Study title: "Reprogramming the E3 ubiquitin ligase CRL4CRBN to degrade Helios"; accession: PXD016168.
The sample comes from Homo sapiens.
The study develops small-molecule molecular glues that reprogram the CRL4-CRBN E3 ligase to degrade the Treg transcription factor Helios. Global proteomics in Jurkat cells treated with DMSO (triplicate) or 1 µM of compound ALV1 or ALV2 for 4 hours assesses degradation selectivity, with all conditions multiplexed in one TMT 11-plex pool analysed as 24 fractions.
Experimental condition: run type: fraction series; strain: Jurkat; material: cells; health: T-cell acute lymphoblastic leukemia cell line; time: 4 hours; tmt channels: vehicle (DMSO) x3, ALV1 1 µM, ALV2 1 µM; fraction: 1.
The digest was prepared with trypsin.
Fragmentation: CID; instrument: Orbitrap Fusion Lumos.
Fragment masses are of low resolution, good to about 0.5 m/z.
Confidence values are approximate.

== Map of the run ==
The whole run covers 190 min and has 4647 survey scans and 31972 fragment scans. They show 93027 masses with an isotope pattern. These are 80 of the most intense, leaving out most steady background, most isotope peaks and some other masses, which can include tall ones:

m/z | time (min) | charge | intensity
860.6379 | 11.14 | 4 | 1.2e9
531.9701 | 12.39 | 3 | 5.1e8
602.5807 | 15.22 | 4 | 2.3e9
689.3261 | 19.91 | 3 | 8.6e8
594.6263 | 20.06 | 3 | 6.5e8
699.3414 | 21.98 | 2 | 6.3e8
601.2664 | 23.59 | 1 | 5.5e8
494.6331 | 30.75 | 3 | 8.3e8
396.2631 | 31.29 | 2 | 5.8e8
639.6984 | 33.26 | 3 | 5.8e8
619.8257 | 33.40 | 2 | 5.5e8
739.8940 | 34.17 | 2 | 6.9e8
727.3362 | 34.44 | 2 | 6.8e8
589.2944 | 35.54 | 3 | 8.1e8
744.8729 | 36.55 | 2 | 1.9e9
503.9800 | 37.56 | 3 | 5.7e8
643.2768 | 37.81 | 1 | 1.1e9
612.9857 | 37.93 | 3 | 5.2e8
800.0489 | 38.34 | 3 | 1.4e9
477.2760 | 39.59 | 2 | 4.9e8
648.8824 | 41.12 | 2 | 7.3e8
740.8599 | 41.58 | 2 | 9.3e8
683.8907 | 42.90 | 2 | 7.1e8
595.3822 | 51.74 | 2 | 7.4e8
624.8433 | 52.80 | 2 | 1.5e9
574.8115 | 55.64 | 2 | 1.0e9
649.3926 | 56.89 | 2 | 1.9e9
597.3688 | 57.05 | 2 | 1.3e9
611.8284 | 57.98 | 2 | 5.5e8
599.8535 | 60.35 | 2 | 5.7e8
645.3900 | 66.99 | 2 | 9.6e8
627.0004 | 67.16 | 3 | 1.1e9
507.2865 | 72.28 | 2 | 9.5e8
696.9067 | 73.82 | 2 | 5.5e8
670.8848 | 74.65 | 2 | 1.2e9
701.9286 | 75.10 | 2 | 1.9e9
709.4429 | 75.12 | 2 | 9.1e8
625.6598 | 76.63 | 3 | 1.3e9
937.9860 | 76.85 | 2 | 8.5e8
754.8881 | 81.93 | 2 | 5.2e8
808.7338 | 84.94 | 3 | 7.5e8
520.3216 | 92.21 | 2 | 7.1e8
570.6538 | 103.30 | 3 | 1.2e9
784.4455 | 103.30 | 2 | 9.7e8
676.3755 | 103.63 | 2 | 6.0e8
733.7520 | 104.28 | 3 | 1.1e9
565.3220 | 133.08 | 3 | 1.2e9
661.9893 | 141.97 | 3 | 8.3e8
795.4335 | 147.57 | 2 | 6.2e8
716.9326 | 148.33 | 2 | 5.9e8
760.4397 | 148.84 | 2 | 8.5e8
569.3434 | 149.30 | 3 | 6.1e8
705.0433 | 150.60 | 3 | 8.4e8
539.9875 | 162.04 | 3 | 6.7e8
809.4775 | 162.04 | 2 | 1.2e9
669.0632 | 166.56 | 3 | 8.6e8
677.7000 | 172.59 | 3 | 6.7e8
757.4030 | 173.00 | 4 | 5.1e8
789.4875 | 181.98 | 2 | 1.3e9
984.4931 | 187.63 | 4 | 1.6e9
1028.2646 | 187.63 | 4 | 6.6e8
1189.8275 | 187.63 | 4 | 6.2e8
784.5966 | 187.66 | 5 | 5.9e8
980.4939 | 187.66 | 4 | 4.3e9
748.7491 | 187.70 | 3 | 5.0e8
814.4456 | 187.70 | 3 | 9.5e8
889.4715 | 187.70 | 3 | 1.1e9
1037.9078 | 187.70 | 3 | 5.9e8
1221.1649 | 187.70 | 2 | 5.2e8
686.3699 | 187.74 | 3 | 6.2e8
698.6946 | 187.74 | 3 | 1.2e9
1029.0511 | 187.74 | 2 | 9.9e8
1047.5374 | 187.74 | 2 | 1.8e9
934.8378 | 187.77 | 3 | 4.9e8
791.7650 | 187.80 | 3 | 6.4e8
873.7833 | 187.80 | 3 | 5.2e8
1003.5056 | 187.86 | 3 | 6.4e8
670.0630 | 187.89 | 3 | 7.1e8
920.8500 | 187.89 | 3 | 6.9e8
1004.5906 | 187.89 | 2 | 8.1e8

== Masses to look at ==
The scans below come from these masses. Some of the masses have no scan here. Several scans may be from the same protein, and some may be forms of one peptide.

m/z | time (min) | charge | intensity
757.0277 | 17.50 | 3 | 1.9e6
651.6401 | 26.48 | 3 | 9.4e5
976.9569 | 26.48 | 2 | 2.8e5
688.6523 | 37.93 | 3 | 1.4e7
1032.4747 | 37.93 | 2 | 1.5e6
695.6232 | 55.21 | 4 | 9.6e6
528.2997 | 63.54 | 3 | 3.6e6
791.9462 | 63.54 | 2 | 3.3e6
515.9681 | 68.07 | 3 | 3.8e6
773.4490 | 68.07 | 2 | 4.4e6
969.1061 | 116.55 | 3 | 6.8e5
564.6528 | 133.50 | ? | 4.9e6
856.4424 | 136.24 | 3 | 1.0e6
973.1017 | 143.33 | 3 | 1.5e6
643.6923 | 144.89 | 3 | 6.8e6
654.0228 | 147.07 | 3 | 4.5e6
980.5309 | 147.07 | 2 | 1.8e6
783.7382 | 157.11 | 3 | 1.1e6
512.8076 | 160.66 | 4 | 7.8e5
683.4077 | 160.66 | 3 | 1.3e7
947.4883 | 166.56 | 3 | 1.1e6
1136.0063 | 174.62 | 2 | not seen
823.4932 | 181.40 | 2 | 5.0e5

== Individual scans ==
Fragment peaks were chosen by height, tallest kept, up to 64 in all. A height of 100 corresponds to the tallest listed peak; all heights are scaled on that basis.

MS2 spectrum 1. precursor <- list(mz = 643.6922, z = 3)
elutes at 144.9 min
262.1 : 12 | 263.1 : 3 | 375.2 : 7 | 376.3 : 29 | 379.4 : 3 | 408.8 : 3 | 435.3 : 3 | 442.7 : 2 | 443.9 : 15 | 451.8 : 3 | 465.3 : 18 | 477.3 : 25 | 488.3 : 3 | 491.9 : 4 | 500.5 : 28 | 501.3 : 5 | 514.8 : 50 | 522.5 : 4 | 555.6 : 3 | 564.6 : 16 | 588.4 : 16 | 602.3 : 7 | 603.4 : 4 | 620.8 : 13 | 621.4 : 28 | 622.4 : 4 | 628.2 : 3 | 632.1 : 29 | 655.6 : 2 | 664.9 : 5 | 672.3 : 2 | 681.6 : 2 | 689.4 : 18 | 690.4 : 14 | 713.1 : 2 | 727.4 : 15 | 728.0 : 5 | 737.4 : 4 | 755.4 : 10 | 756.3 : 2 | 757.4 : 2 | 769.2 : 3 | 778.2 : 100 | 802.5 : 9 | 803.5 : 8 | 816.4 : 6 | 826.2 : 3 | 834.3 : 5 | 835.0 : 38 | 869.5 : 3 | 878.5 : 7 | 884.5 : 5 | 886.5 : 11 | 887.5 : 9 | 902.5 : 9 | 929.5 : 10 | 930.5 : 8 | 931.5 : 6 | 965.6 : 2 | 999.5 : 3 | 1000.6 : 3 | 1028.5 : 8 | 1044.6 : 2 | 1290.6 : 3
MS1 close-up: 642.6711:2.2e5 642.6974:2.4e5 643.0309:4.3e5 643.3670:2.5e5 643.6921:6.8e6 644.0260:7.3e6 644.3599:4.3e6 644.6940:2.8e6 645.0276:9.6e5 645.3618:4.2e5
Proposed sequence: (tmt)-VADNQELQLSNLLSR
Confidence: confident, 99%
Alternative assignments: nothing close
From: Telomerase-binding protein EST1A (SMG6, Q86US8)
Fragment annotation: 262.1 (y2), 375.2 (y3), 443.9 (b6++), 488.3 (y4), 500.5 (b7++), 522.5 (y9++), 564.6 (b8++), 602.3 (y5), 620.8 (b9++), 672.3 (y6-NH3), 689.4 (y6), 757.4 (b5), 778.2 (b12++), 802.5 (y7), 886.5 (b6), 999.5 (b7)

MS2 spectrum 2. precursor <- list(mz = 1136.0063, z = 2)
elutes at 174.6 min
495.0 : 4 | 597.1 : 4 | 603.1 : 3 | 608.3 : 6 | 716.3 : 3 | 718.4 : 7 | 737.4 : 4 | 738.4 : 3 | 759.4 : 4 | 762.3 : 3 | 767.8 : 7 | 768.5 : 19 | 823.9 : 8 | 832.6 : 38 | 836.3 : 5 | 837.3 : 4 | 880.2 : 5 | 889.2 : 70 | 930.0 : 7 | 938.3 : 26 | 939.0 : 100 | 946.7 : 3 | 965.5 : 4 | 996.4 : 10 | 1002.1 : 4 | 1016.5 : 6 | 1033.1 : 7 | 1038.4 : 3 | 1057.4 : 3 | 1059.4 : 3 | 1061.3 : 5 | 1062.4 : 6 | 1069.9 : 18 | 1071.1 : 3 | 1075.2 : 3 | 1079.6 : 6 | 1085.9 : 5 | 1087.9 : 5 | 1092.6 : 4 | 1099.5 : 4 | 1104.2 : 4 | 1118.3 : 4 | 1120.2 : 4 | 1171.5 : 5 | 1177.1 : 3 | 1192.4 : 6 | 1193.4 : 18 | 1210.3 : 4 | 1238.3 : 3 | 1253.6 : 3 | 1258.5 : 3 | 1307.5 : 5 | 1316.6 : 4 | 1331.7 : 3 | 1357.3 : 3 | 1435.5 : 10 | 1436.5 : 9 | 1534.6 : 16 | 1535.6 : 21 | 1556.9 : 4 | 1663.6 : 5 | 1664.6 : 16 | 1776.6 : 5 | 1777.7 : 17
Proposed sequence: (tmt)-EVEETDEMDQVELVDFD
Confidence: confident, 99%
Alternative assignments: nothing close
From: DnaJ homolog subfamily A member 1 (DNAJA1, P31689)
Fragment annotation: 495.0 (y4), 608.3 (y5), 716.3 (b4), 737.4 (y6), 836.3 (y7), 1062.4 (y9-NH3), 1079.6 (y9), 1193.4 (y10-NH3), 1210.3 (y10), 1307.5 (b9), 1435.5 (b10), 1436.5 (b10 isotope), 1534.6 (b11), 1663.6 (b12), 1776.6 (b13)

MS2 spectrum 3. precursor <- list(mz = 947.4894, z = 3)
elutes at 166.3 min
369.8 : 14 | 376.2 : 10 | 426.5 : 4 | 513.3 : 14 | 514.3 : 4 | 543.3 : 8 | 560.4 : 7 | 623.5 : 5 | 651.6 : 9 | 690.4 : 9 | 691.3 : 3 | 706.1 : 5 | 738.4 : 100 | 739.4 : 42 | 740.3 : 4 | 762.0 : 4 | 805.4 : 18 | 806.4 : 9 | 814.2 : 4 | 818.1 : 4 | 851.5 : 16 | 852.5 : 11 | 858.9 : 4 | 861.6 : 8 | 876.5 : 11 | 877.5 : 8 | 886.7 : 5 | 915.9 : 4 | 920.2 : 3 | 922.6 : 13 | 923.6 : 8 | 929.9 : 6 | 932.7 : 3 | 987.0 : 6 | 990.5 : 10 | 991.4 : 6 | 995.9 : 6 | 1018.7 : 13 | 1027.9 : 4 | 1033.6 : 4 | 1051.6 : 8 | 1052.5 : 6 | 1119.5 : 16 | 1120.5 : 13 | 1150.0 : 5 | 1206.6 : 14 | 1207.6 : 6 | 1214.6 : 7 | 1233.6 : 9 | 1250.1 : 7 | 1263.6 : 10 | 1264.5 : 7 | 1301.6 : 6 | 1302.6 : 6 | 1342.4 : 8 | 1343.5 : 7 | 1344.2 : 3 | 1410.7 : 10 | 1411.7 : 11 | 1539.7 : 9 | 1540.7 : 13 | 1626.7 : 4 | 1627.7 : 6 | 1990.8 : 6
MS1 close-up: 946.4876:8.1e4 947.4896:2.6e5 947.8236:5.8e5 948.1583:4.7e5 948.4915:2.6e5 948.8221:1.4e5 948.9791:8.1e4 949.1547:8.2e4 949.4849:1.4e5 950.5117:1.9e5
Proposed sequence: (tmt)-LSIFDANESGFESYEALPQHK(tmt)
Confidence: confident, 99%
Alternative assignments: nothing close
From: DNA (cytosine-5)-methyltransferase 1 (DNMT1, P26358)
Fragment annotation: 369.8 (y4++), 376.2 (y1), 426.5 (y5++), 513.3 (y2), 514.3 (y2 isotope), 543.3 (b3), 651.6 (y9++), 690.4 (b4), 691.3 (b4 isotope), 706.1 (b11++), 738.4 (y4), 739.4 (y4 isotope), 805.4 (b5), 806.4 (b5 isotope), 814.2 (b13++), 818.1 (y12++), 851.5 (y5), 852.5 (y5 isotope), 861.6 (y13++), 876.5 (b6), 877.5 (b6 isotope), 922.6 (y6), 923.6 (y6 isotope), 990.5 (b7), 991.4 (b7 isotope), 1018.7 (y16++), 1033.6 (y7-H2O), 1051.6 (y7), 1052.5 (y7 isotope), 1119.5 (b8), 1120.5 (b8 isotope), 1150.0 (y18++), 1206.6 (b9), 1207.6 (b9 isotope), 1214.6 (y8), 1250.1 (y20++), 1263.6 (b10), 1264.5 (b10 isotope), 1301.6 (y9), 1410.7 (b11), 1539.7 (b12), 1626.7 (b13)

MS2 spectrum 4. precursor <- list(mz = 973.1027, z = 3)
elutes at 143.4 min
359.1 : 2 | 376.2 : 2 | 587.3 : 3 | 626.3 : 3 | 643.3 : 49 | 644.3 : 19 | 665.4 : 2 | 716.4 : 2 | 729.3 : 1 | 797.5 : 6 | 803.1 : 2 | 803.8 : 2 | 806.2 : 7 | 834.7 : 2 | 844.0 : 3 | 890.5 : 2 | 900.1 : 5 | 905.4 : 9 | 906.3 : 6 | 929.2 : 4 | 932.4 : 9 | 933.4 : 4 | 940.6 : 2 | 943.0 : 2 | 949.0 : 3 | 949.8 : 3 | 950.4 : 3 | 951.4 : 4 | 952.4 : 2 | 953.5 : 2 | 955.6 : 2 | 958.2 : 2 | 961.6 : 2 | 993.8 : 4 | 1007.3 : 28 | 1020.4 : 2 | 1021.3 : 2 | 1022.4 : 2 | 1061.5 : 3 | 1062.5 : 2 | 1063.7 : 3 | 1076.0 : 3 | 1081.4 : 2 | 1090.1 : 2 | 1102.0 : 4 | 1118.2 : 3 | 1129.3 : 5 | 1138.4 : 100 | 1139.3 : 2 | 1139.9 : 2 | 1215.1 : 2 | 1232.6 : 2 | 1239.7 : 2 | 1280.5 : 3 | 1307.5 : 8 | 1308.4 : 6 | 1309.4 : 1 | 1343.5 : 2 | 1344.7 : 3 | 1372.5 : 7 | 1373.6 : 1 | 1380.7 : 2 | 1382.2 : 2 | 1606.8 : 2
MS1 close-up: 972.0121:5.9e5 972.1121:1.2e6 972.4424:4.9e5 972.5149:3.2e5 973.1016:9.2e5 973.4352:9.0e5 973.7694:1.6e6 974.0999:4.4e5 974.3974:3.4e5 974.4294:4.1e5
Proposed sequence: unassigned

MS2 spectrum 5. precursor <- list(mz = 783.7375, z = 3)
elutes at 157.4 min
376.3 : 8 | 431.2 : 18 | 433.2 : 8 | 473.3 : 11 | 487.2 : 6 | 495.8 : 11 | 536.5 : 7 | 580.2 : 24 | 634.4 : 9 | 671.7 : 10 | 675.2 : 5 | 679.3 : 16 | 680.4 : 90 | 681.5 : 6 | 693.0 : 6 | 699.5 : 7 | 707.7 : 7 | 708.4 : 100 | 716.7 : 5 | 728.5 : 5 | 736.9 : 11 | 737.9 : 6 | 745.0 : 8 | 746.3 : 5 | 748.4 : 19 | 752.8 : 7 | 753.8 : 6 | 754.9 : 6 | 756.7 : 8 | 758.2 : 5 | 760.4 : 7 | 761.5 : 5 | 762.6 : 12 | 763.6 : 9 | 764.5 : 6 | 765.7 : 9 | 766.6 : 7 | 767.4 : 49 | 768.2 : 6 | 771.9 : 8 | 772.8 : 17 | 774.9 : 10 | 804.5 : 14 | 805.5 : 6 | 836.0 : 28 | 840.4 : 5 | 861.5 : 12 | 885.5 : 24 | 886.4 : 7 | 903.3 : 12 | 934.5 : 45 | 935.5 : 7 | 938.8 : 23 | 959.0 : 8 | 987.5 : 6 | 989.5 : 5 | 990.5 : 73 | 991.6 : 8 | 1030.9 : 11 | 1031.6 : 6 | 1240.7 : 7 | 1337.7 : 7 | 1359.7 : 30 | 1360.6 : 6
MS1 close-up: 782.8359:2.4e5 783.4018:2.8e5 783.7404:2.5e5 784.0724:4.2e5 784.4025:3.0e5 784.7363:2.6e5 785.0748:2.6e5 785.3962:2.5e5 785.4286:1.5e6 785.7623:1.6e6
Proposed sequence: not identified

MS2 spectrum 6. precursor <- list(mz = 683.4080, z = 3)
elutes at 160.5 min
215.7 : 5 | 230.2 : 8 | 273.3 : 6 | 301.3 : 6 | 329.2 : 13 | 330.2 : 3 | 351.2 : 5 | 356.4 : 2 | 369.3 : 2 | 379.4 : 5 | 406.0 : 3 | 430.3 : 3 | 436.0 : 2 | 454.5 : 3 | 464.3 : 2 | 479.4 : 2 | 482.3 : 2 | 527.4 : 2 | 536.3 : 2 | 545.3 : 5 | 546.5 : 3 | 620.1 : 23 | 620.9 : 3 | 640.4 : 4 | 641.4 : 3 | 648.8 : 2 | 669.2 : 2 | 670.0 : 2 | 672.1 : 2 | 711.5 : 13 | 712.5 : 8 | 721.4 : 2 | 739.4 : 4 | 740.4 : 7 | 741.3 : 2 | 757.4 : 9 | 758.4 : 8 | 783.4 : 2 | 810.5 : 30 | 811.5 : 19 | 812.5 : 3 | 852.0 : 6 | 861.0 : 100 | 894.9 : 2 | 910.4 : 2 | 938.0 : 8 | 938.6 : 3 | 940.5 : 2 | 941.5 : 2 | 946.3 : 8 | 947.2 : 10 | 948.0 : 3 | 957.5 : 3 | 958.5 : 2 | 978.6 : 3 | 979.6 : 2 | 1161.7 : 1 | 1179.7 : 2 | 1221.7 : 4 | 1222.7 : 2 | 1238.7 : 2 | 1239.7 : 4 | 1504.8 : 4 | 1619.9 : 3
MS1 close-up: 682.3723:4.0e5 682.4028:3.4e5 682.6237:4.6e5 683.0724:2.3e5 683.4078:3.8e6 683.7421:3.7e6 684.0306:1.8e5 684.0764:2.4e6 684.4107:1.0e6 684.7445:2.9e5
Proposed sequence: (tmt)-VPTLAVPAISLPDDVRR
Confidence: confident, 99%
Alternative assignments: nothing close
From: DNA (cytosine-5)-methyltransferase 1 (DNMT1, P26358)
Fragment annotation: 215.7 (y3++), 273.3 (y4++), 301.3 (a1), 329.2 (b1), 430.3 (y3), 545.3 (y4), 620.1 (y11++), 640.4 (b4), 711.5 (b5), 739.4 (y6-H2O), 740.4 (y6-NH3), 741.3 (y6-NH3 isotope), 757.4 (y6), 810.5 (b6), 811.5 (b6 isotope), 861.0 (y16++), 940.5 (y8-NH3), 941.5 (y8-NH3 isotope), 957.5 (y8), 958.5 (y8 isotope), 978.6 (b8), 1221.7 (y11-NH3), 1222.7 (y11-NH3 isotope), 1238.7 (y11), 1504.8 (y14-NH3)

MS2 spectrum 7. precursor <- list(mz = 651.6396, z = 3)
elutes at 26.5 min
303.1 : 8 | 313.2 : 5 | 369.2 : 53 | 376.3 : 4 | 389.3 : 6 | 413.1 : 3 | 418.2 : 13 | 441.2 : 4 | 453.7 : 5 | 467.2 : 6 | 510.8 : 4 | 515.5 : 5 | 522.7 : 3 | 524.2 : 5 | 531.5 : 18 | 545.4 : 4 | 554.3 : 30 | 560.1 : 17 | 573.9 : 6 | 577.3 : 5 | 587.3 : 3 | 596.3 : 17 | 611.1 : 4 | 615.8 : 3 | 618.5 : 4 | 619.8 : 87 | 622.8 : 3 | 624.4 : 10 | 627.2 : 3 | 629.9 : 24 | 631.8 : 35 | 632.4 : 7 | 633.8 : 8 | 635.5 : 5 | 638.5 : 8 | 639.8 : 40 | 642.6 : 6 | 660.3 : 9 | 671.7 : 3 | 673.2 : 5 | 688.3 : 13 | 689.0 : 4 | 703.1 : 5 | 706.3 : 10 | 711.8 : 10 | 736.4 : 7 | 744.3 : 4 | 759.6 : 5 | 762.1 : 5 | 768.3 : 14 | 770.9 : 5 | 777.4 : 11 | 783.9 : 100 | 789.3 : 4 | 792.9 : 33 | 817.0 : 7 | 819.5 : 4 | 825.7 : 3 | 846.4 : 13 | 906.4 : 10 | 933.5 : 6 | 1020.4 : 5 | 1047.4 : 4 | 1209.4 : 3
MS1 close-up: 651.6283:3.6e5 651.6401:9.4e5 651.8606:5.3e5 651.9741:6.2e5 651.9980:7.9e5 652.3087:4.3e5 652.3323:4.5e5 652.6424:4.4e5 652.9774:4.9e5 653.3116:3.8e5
Proposed sequence: (tmt)-SPYEAENSGEELDQR
Confidence: confident, 99%
Alternative assignments: nothing close
From: Myoneurin (MYNN, Q9NPC7)
Fragment annotation: 303.1 (y2), 418.2 (y3), 467.2 (y8++), 510.8 (b7++), 524.2 (y9++), 554.3 (b8++), 577.3 (b3), 624.4 (y11++), 638.5 (b10-H2O++), 660.3 (y5), 688.3 (b4-H2O), 689.0 (y12++), 706.3 (b4), 711.8 (b11++), 768.3 (b12++), 777.4 (b5), 789.3 (y6), 846.4 (y7), 906.4 (b6), 933.5 (y8), 1020.4 (b7), 1047.4 (y9)

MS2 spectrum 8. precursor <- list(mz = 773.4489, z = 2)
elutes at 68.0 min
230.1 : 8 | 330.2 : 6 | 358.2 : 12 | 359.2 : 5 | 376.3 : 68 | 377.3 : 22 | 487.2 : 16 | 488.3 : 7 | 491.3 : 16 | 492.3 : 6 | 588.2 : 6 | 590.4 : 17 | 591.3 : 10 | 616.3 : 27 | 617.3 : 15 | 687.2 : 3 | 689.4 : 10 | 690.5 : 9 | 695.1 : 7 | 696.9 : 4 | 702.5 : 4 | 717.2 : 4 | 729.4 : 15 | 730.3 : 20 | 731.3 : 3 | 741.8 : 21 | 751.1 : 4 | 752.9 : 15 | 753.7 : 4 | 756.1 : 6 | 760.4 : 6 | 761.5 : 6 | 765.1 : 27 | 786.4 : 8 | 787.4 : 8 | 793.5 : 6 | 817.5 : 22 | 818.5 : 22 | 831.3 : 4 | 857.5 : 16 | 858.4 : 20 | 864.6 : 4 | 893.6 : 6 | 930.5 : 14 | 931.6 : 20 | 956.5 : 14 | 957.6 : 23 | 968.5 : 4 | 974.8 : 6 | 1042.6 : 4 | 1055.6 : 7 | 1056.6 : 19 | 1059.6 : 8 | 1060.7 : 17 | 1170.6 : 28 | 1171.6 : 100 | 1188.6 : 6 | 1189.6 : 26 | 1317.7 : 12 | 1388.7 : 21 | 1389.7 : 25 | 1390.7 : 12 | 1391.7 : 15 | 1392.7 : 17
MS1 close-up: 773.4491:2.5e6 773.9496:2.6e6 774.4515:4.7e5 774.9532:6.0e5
Proposed sequence: (tmt)-QEELGAVVDK(tmt)
Confidence: confident, 99%
Alternative assignments: nothing close
From: Huntingtin-interacting protein 1-related protein (HIP1R, O75146)
Fragment annotation: 330.2 (a1), 358.2 (b1), 376.3 (y1), 377.3 (y1 isotope), 487.2 (b2), 488.3 (b2 isotope), 491.3 (y2), 492.3 (y2 isotope), 588.2 (a3), 590.4 (y3), 616.3 (b3), 689.4 (y4), 729.4 (b4), 760.4 (y5), 786.4 (b5), 817.5 (y6), 857.5 (b6), 930.5 (y7), 956.5 (b7), 1042.6 (y8-NH3), 1055.6 (b8), 1059.6 (y8), 1170.6 (b9), 1171.6 (y9-NH3), 1188.6 (y9)

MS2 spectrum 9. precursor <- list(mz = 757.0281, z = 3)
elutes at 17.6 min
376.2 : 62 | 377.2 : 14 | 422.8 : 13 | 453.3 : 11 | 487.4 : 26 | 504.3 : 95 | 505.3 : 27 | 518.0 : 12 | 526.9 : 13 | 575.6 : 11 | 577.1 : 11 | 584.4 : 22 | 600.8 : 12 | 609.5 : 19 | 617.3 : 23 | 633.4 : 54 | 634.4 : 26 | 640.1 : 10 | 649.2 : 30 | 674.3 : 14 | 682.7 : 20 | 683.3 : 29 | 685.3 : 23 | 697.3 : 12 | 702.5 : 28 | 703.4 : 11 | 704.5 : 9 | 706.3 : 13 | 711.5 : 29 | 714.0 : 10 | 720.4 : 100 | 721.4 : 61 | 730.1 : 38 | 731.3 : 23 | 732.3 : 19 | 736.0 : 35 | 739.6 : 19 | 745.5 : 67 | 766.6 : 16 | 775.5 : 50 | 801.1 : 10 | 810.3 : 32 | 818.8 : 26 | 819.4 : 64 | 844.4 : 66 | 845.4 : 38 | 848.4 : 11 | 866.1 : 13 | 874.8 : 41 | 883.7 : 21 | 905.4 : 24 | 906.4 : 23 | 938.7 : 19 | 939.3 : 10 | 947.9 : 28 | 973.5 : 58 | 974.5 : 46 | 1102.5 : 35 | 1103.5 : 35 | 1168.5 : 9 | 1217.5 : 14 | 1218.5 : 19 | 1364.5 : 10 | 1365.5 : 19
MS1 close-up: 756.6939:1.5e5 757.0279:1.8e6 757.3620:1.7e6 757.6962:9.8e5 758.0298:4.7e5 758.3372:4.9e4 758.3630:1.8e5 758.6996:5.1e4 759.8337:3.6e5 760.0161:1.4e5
Proposed sequence: (tmt)-N(deam)SGQNLEEDM(ox)GQSEQK(tmt)
Confidence: leaning, 75%
Alternative assignments: (tmt)-NSGQ(deam)NLEEDM(ox)GQSEQK(tmt) (doubtful, 15%); (tmt)-NSGQN(deam)LEEDM(ox)GQSEQK(tmt) (doubtful, 5%)
From: GrpE protein homolog 1, mitochondrial (GRPEL1, Q9HAV7)
Fragment annotation under the best match: 376.2 (y1), 377.2 (y1 isotope), 453.3 (y6++), 487.4 (b7++ or y2-NH3), 504.3 (y2), 505.3 (y2 isotope), 526.9 (y7++), 584.4 (y8++), 609.5 (b9++), 617.3 (b4), 633.4 (y3), 634.4 (y3 isotope), 649.2 (y9++), 682.7 (b10++), 711.5 (b11++), 720.4 (y4), 721.4 (y4 isotope), 775.5 (b12++), 818.8 (b13++), 844.4 (b6), 845.4 (b6 isotope), 848.4 (y5), 883.7 (b14++), 905.4 (y6), 947.9 (b15++), 973.5 (b7), 1102.5 (b8), 1217.5 (b9), 1364.5 (b10)

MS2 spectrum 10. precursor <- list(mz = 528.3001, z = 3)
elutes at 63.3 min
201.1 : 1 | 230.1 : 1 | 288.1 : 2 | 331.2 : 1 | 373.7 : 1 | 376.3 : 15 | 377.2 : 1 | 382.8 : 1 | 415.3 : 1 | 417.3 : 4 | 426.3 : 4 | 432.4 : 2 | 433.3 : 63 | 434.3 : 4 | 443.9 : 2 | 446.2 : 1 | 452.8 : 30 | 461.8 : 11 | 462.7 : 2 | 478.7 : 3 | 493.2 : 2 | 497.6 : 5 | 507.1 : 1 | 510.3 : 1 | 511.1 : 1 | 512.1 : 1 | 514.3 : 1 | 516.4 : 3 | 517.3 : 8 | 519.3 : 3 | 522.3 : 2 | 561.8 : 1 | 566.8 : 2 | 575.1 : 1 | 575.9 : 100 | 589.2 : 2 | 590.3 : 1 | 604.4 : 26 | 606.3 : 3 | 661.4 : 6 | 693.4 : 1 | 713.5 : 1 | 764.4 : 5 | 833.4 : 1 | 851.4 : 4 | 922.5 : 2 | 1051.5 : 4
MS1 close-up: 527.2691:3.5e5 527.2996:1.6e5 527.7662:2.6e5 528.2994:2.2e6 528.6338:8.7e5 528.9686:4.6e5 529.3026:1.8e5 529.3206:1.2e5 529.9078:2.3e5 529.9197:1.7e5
Proposed sequence: (tmt)-ASFASASAEVGK(tmt)
Confidence: confident, 99%
Alternative assignments: nothing close
From: Ribosomal RNA-processing protein 8 (RRP8, O43159)
Fragment annotation: 376.3 (y1), 377.2 (y1 isotope), 417.3 (b7-H2O++), 426.3 (b7++), 433.3 (y2), 434.3 (y2 isotope), 452.8 (b8-H2O++), 461.8 (b8++), 517.3 (b3-H2O or b9-H2O++), 522.3 (prec-H2O+++), 575.9 (b10++), 604.4 (b11++), 606.3 (b4), 661.4 (y4), 764.4 (b6), 851.4 (b7), 922.5 (b8), 1051.5 (b9)

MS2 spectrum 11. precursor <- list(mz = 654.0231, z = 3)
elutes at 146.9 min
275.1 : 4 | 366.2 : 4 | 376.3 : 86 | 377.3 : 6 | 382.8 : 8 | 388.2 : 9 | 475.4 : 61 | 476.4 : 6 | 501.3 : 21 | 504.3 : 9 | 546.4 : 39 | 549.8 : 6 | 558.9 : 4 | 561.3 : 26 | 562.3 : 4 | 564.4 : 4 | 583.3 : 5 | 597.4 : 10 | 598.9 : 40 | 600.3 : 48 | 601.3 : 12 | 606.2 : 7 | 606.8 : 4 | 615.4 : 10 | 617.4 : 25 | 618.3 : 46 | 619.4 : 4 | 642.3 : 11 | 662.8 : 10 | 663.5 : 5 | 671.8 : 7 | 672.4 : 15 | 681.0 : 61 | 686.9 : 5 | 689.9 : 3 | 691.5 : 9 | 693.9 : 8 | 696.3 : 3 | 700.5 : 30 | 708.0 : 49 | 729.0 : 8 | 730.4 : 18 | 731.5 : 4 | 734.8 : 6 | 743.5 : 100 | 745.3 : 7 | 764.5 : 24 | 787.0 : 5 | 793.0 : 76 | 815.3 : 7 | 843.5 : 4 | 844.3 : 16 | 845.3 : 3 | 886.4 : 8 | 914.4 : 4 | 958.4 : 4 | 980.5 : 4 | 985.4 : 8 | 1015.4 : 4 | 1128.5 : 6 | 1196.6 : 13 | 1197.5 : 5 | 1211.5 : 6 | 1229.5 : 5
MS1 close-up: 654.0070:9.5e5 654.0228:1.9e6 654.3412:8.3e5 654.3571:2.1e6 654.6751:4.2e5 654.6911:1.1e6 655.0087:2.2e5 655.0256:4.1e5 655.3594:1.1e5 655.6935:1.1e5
Proposed sequence: NC(cam)IIVPNGDNVFAAVK(tmt)
Confidence: confident, 99%
Alternative assignments: nothing close
From: Histone PARylation factor 1 (HPF1, Q9NWY4) (or a close relative)
Fragment annotation: 275.1 (b2), 376.3 (y1), 377.3 (y1 isotope), 382.8 (y5++), 388.2 (b3), 475.4 (y2), 476.4 (y2 isotope), 501.3 (b4), 546.4 (y3), 583.3 (b5-NH3), 598.9 (b11++), 600.3 (b5), 601.3 (b5 isotope), 617.4 (y4), 663.5 (b12-H2O++), 681.0 (y11++), 708.0 (b13++), 730.4 (y12++), 743.5 (b14++), 764.5 (y5), 787.0 (y13++), 793.0 (b15++), 843.5 (y14++), 1196.6 (b11), 1197.5 (b11 isotope)

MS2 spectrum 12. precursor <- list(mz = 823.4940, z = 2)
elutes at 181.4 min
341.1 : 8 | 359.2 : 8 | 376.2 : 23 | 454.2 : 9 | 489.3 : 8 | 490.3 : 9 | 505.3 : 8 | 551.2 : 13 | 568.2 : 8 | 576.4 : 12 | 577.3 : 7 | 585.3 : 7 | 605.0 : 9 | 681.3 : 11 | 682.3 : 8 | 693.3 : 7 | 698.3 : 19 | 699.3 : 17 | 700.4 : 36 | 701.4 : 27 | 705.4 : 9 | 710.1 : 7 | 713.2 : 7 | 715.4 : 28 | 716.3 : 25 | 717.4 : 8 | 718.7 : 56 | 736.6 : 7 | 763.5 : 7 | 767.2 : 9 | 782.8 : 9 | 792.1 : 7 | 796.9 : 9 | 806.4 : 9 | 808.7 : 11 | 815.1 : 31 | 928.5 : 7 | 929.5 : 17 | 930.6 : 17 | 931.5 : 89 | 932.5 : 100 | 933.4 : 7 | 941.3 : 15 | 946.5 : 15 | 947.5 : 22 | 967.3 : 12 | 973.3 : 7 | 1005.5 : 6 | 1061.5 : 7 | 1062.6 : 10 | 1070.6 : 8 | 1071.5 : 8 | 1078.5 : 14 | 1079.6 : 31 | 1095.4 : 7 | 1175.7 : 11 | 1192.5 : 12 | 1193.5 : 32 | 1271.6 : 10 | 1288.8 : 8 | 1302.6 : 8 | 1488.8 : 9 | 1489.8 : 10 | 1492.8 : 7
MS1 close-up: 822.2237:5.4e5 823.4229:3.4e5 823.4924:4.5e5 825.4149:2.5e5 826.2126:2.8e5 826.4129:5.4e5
Proposed sequence: (tmt)-EILDQLESLK(tmt)
Confidence: confident, 99%
Alternative assignments: nothing close
From: Centrosomal protein of 63 kDa (CEP63, Q96MT8)
Fragment annotation: 359.2 (b1), 376.2 (y1), 454.2 (b2-H2O), 489.3 (y2), 576.4 (y3), 585.3 (b3), 700.4 (b4), 705.4 (y4), 928.5 (y6-H2O), 929.5 (y6-NH3), 946.5 (y6), 1061.5 (y7), 1070.6 (b7)

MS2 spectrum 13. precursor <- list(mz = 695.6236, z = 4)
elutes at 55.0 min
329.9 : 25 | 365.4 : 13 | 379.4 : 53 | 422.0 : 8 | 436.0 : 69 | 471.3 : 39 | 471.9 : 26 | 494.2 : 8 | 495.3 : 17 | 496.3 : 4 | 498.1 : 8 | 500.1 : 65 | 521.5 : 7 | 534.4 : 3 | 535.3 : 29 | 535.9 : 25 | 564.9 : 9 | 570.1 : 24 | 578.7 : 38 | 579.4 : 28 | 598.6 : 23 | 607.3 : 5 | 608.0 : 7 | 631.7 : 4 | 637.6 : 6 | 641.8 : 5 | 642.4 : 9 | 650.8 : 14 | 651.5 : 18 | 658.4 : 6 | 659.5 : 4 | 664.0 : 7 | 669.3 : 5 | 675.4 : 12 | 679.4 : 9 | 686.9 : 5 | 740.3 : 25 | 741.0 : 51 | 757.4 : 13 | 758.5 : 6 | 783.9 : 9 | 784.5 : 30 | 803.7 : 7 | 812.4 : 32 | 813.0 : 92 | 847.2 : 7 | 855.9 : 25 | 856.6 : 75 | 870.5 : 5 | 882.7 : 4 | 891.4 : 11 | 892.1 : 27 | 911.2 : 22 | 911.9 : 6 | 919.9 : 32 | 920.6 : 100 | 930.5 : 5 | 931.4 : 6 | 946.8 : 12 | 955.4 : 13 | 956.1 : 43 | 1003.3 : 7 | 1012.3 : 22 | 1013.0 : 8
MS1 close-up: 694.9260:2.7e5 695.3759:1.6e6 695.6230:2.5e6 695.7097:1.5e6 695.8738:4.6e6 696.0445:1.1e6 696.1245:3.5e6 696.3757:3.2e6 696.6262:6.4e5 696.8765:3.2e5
Proposed sequence: (tmt)-QHYVLAGASGSPGEEVAIRPSTAPR
Confidence: confident, 99%
Alternative assignments: nothing close
From: Huntingtin-interacting protein 1-related protein (HIP1R, O75146)
Fragment annotation: 329.9 (b3++), 379.4 (b4++), 436.0 (b5++), 471.3 (b6++), 494.2 (y14+++), 495.3 (b2), 496.3 (b2 isotope), 500.1 (b7++), 534.4 (y10++), 535.3 (b8++), 578.7 (b9++), 607.3 (b10++), 650.8 (b11++), 658.4 (b3), 675.4 (y21+++), 740.3 (y14++ or b4-NH3), 757.4 (b4), 758.5 (b4 isotope), 784.5 (y7), 812.4 (y16++), 855.9 (y17++), 870.5 (b5), 891.4 (y18++), 919.9 (y19++), 955.4 (y20++), 1012.3 (y21++)

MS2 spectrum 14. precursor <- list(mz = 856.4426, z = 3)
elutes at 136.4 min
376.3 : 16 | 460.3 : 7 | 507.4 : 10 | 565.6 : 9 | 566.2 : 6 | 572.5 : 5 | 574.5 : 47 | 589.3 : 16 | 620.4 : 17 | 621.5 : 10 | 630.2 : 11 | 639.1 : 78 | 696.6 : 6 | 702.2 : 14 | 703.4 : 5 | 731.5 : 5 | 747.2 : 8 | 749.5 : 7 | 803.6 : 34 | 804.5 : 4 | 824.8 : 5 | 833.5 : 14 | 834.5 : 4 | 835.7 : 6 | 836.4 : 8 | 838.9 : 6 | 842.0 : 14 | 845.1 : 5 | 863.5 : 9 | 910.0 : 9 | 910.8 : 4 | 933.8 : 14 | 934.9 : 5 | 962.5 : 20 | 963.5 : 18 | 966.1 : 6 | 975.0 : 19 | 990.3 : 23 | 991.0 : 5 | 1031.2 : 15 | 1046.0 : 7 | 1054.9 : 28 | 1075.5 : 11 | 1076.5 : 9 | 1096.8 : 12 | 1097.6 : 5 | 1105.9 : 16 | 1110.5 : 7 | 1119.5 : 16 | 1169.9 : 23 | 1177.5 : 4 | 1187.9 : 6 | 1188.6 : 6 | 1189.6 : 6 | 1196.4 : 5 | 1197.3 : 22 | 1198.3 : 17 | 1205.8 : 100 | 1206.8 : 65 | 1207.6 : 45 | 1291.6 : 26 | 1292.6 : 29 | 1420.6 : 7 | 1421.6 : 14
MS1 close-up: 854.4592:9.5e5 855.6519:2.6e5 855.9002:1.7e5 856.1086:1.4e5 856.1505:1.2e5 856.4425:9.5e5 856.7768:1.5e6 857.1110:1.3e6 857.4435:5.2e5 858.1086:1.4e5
Proposed sequence: (tmt)-TEELMELTDEQRNELMK(tmt)
Confidence: confident, 99%
Alternative assignments: nothing close
From: Ubiquitin carboxyl-terminal hydrolase 47 (USP47, Q96K76)
Fragment annotation: 376.3 (y1), 460.3 (b2), 507.4 (y2), 574.5 (y7++), 589.3 (b3), 620.4 (y3), 639.1 (y8++), 696.6 (y9++), 731.5 (y4-H2O), 749.5 (y4), 803.6 (y11++), 833.5 (b5), 834.5 (b5 isotope), 863.5 (y5), 910.0 (b13++), 933.8 (y13++), 962.5 (b6), 990.3 (y14++), 1031.2 (b15++), 1054.9 (y15++), 1075.5 (b7), 1076.5 (b7 isotope), 1096.8 (b16++), 1119.5 (y16++), 1291.6 (b9), 1420.6 (b10)

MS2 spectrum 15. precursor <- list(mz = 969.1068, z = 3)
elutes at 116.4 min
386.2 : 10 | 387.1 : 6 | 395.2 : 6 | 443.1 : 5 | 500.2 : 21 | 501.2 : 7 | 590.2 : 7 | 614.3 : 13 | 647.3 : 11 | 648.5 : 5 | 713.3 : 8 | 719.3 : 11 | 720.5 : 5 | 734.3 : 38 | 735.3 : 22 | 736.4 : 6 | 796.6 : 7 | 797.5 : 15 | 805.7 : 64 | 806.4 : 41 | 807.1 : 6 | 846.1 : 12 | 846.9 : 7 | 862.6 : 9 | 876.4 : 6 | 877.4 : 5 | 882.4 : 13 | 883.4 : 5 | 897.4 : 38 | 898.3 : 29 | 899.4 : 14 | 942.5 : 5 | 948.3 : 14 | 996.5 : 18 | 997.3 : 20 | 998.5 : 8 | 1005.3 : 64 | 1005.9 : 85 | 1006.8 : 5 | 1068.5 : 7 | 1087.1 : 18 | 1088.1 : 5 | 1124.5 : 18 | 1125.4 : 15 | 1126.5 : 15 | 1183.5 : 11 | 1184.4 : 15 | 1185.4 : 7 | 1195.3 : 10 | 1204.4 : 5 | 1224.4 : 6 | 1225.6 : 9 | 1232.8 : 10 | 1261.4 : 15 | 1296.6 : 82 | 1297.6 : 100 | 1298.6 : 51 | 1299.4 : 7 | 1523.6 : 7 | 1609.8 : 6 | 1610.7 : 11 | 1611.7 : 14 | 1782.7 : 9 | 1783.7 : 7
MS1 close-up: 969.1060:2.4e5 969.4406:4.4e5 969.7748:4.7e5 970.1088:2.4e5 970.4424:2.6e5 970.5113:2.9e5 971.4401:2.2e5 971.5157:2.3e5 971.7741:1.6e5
Proposed sequence: (tmt)-C(cam)TVEYGEDLPEC(cam)VQVYSM(ox)GGPNR
Confidence: confident, 99%
Alternative assignments: nothing close
From: DNA (cytosine-5)-methyltransferase 1 (DNMT1, P26358)
Fragment annotation: 386.2 (y3), 443.1 (y4), 500.2 (y5), 501.2 (y5 isotope), 590.2 (b3), 647.3 (y6), 648.5 (y6 isotope), 719.3 (b4), 720.5 (b4 isotope), 734.3 (y7), 735.3 (y7 isotope), 805.7 (y14++), 882.4 (b5 or b13-H2O++), 897.4 (y8), 996.5 (y9), 1005.3 (b15++), 1068.5 (b7), 1124.5 (y10), 1125.4 (y10 isotope), 1183.5 (b8), 1296.6 (b9), 1609.8 (y14)

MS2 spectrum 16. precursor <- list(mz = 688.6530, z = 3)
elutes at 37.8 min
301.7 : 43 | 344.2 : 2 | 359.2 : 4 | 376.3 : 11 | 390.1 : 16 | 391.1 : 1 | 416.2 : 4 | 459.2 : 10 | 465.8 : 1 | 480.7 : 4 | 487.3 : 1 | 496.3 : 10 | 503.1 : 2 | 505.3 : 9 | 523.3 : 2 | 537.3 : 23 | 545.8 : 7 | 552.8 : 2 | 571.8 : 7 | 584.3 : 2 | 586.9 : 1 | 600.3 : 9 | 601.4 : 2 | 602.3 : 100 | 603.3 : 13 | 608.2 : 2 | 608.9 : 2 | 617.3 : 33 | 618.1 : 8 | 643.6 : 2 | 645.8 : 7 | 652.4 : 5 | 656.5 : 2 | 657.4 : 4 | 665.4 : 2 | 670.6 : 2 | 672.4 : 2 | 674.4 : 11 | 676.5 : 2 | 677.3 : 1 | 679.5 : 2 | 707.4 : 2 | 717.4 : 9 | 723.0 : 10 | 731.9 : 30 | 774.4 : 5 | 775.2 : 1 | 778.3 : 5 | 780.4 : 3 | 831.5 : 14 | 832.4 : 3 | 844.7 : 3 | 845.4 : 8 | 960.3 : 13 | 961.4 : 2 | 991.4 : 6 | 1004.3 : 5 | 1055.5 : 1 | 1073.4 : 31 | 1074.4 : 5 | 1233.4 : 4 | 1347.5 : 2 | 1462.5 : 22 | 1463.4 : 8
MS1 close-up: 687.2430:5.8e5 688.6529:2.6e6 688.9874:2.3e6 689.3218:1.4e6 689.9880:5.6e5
Proposed sequence: (tmt)-NDPEC(cam)DLC(cam)GGDPEK(tmt)
Confidence: confident, 99%
Alternative assignments: nothing close
From: E3 ubiquitin-protein ligase UHRF2 (UHRF2, Q96PU4)
Fragment annotation: 301.7 (y3++), 344.2 (b1), 376.3 (y1), 416.2 (y6++), 459.2 (b2), 480.7 (b6++), 496.3 (y7++), 505.3 (y2), 537.3 (b7++), 584.3 (y3-H2O), 602.3 (y3), 603.3 (y3 isotope), 617.3 (b8++), 645.8 (b9++), 657.4 (a4), 674.4 (b10++), 717.4 (y4), 723.0 (b11-H2O++), 731.9 (b11++), 774.4 (y5), 775.2 (y5 isotope), 780.4 (b12++), 831.5 (y6), 832.4 (y6 isotope), 845.4 (b5), 960.3 (b6), 961.4 (b6 isotope), 991.4 (y7), 1073.4 (b7), 1074.4 (b7 isotope), 1233.4 (b8), 1347.5 (b10), 1462.5 (b11), 1463.4 (b11 isotope)

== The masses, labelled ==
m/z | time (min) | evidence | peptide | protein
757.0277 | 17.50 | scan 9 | (tmt)-N(deam)SGQNLEEDM(ox)GQSEQK(tmt) (site uncertain) | GRPEL1
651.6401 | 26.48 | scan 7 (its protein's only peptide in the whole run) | (tmt)-SPYEAENSGEELDQR | MYNN (rests on one peptide)
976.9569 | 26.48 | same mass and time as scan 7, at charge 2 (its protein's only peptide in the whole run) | (tmt)-SPYEAENSGEELDQR | MYNN (rests on one peptide)
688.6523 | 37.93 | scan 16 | (tmt)-NDPEC(cam)DLC(cam)GGDPEK(tmt) | UHRF2
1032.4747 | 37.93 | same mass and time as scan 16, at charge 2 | (tmt)-NDPEC(cam)DLC(cam)GGDPEK(tmt) | UHRF2
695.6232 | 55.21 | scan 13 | (tmt)-QHYVLAGASGSPGEEVAIRPSTAPR | HIP1R
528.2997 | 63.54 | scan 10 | (tmt)-ASFASASAEVGK(tmt) | RRP8
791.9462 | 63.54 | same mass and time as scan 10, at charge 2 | (tmt)-ASFASASAEVGK(tmt) | RRP8
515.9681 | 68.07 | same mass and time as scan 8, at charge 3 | (tmt)-QEELGAVVDK(tmt) | HIP1R
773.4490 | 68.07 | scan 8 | (tmt)-QEELGAVVDK(tmt) | HIP1R
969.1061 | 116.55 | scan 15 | (tmt)-C(cam)TVEYGEDLPEC(cam)VQVYSM(ox)GGPNR | DNMT1
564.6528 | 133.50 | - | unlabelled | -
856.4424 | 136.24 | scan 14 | (tmt)-TEELMELTDEQRNELMK(tmt) | USP47
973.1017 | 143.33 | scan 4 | unlabelled | -
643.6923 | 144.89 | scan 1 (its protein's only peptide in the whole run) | (tmt)-VADNQELQLSNLLSR | SMG6 (rests on one peptide)
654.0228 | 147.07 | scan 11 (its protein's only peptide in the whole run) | NC(cam)IIVPNGDNVFAAVK(tmt) | HPF1 (or a close relative) (rests on one peptide)
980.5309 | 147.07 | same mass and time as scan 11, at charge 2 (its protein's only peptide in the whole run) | NC(cam)IIVPNGDNVFAAVK(tmt) | HPF1 (or a close relative) (rests on one peptide)
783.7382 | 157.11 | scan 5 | unlabelled | -
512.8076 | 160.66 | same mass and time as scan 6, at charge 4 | (tmt)-VPTLAVPAISLPDDVRR | DNMT1
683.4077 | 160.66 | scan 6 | (tmt)-VPTLAVPAISLPDDVRR | DNMT1
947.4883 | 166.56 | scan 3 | (tmt)-LSIFDANESGFESYEALPQHK(tmt) | DNMT1
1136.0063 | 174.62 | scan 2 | (tmt)-EVEETDEMDQVELVDFD | DNAJA1
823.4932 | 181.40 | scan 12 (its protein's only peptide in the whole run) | (tmt)-EILDQLESLK(tmt) | CEP63 (rests on one peptide)

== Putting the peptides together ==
- Scans 3, 6 and 15: 3 peptides of DNA (cytosine-5)-methyltransferase 1 (DNMT1, P26358). These scans cover residues 10-26, 386-406 and 1060-1082 of its 1616 residues.
- Scans 8 and 13: 2 peptides of Huntingtin-interacting protein 1-related protein (HIP1R, O75146). These scans cover residues 776-785 and 1007-1031 of its 1068 residues.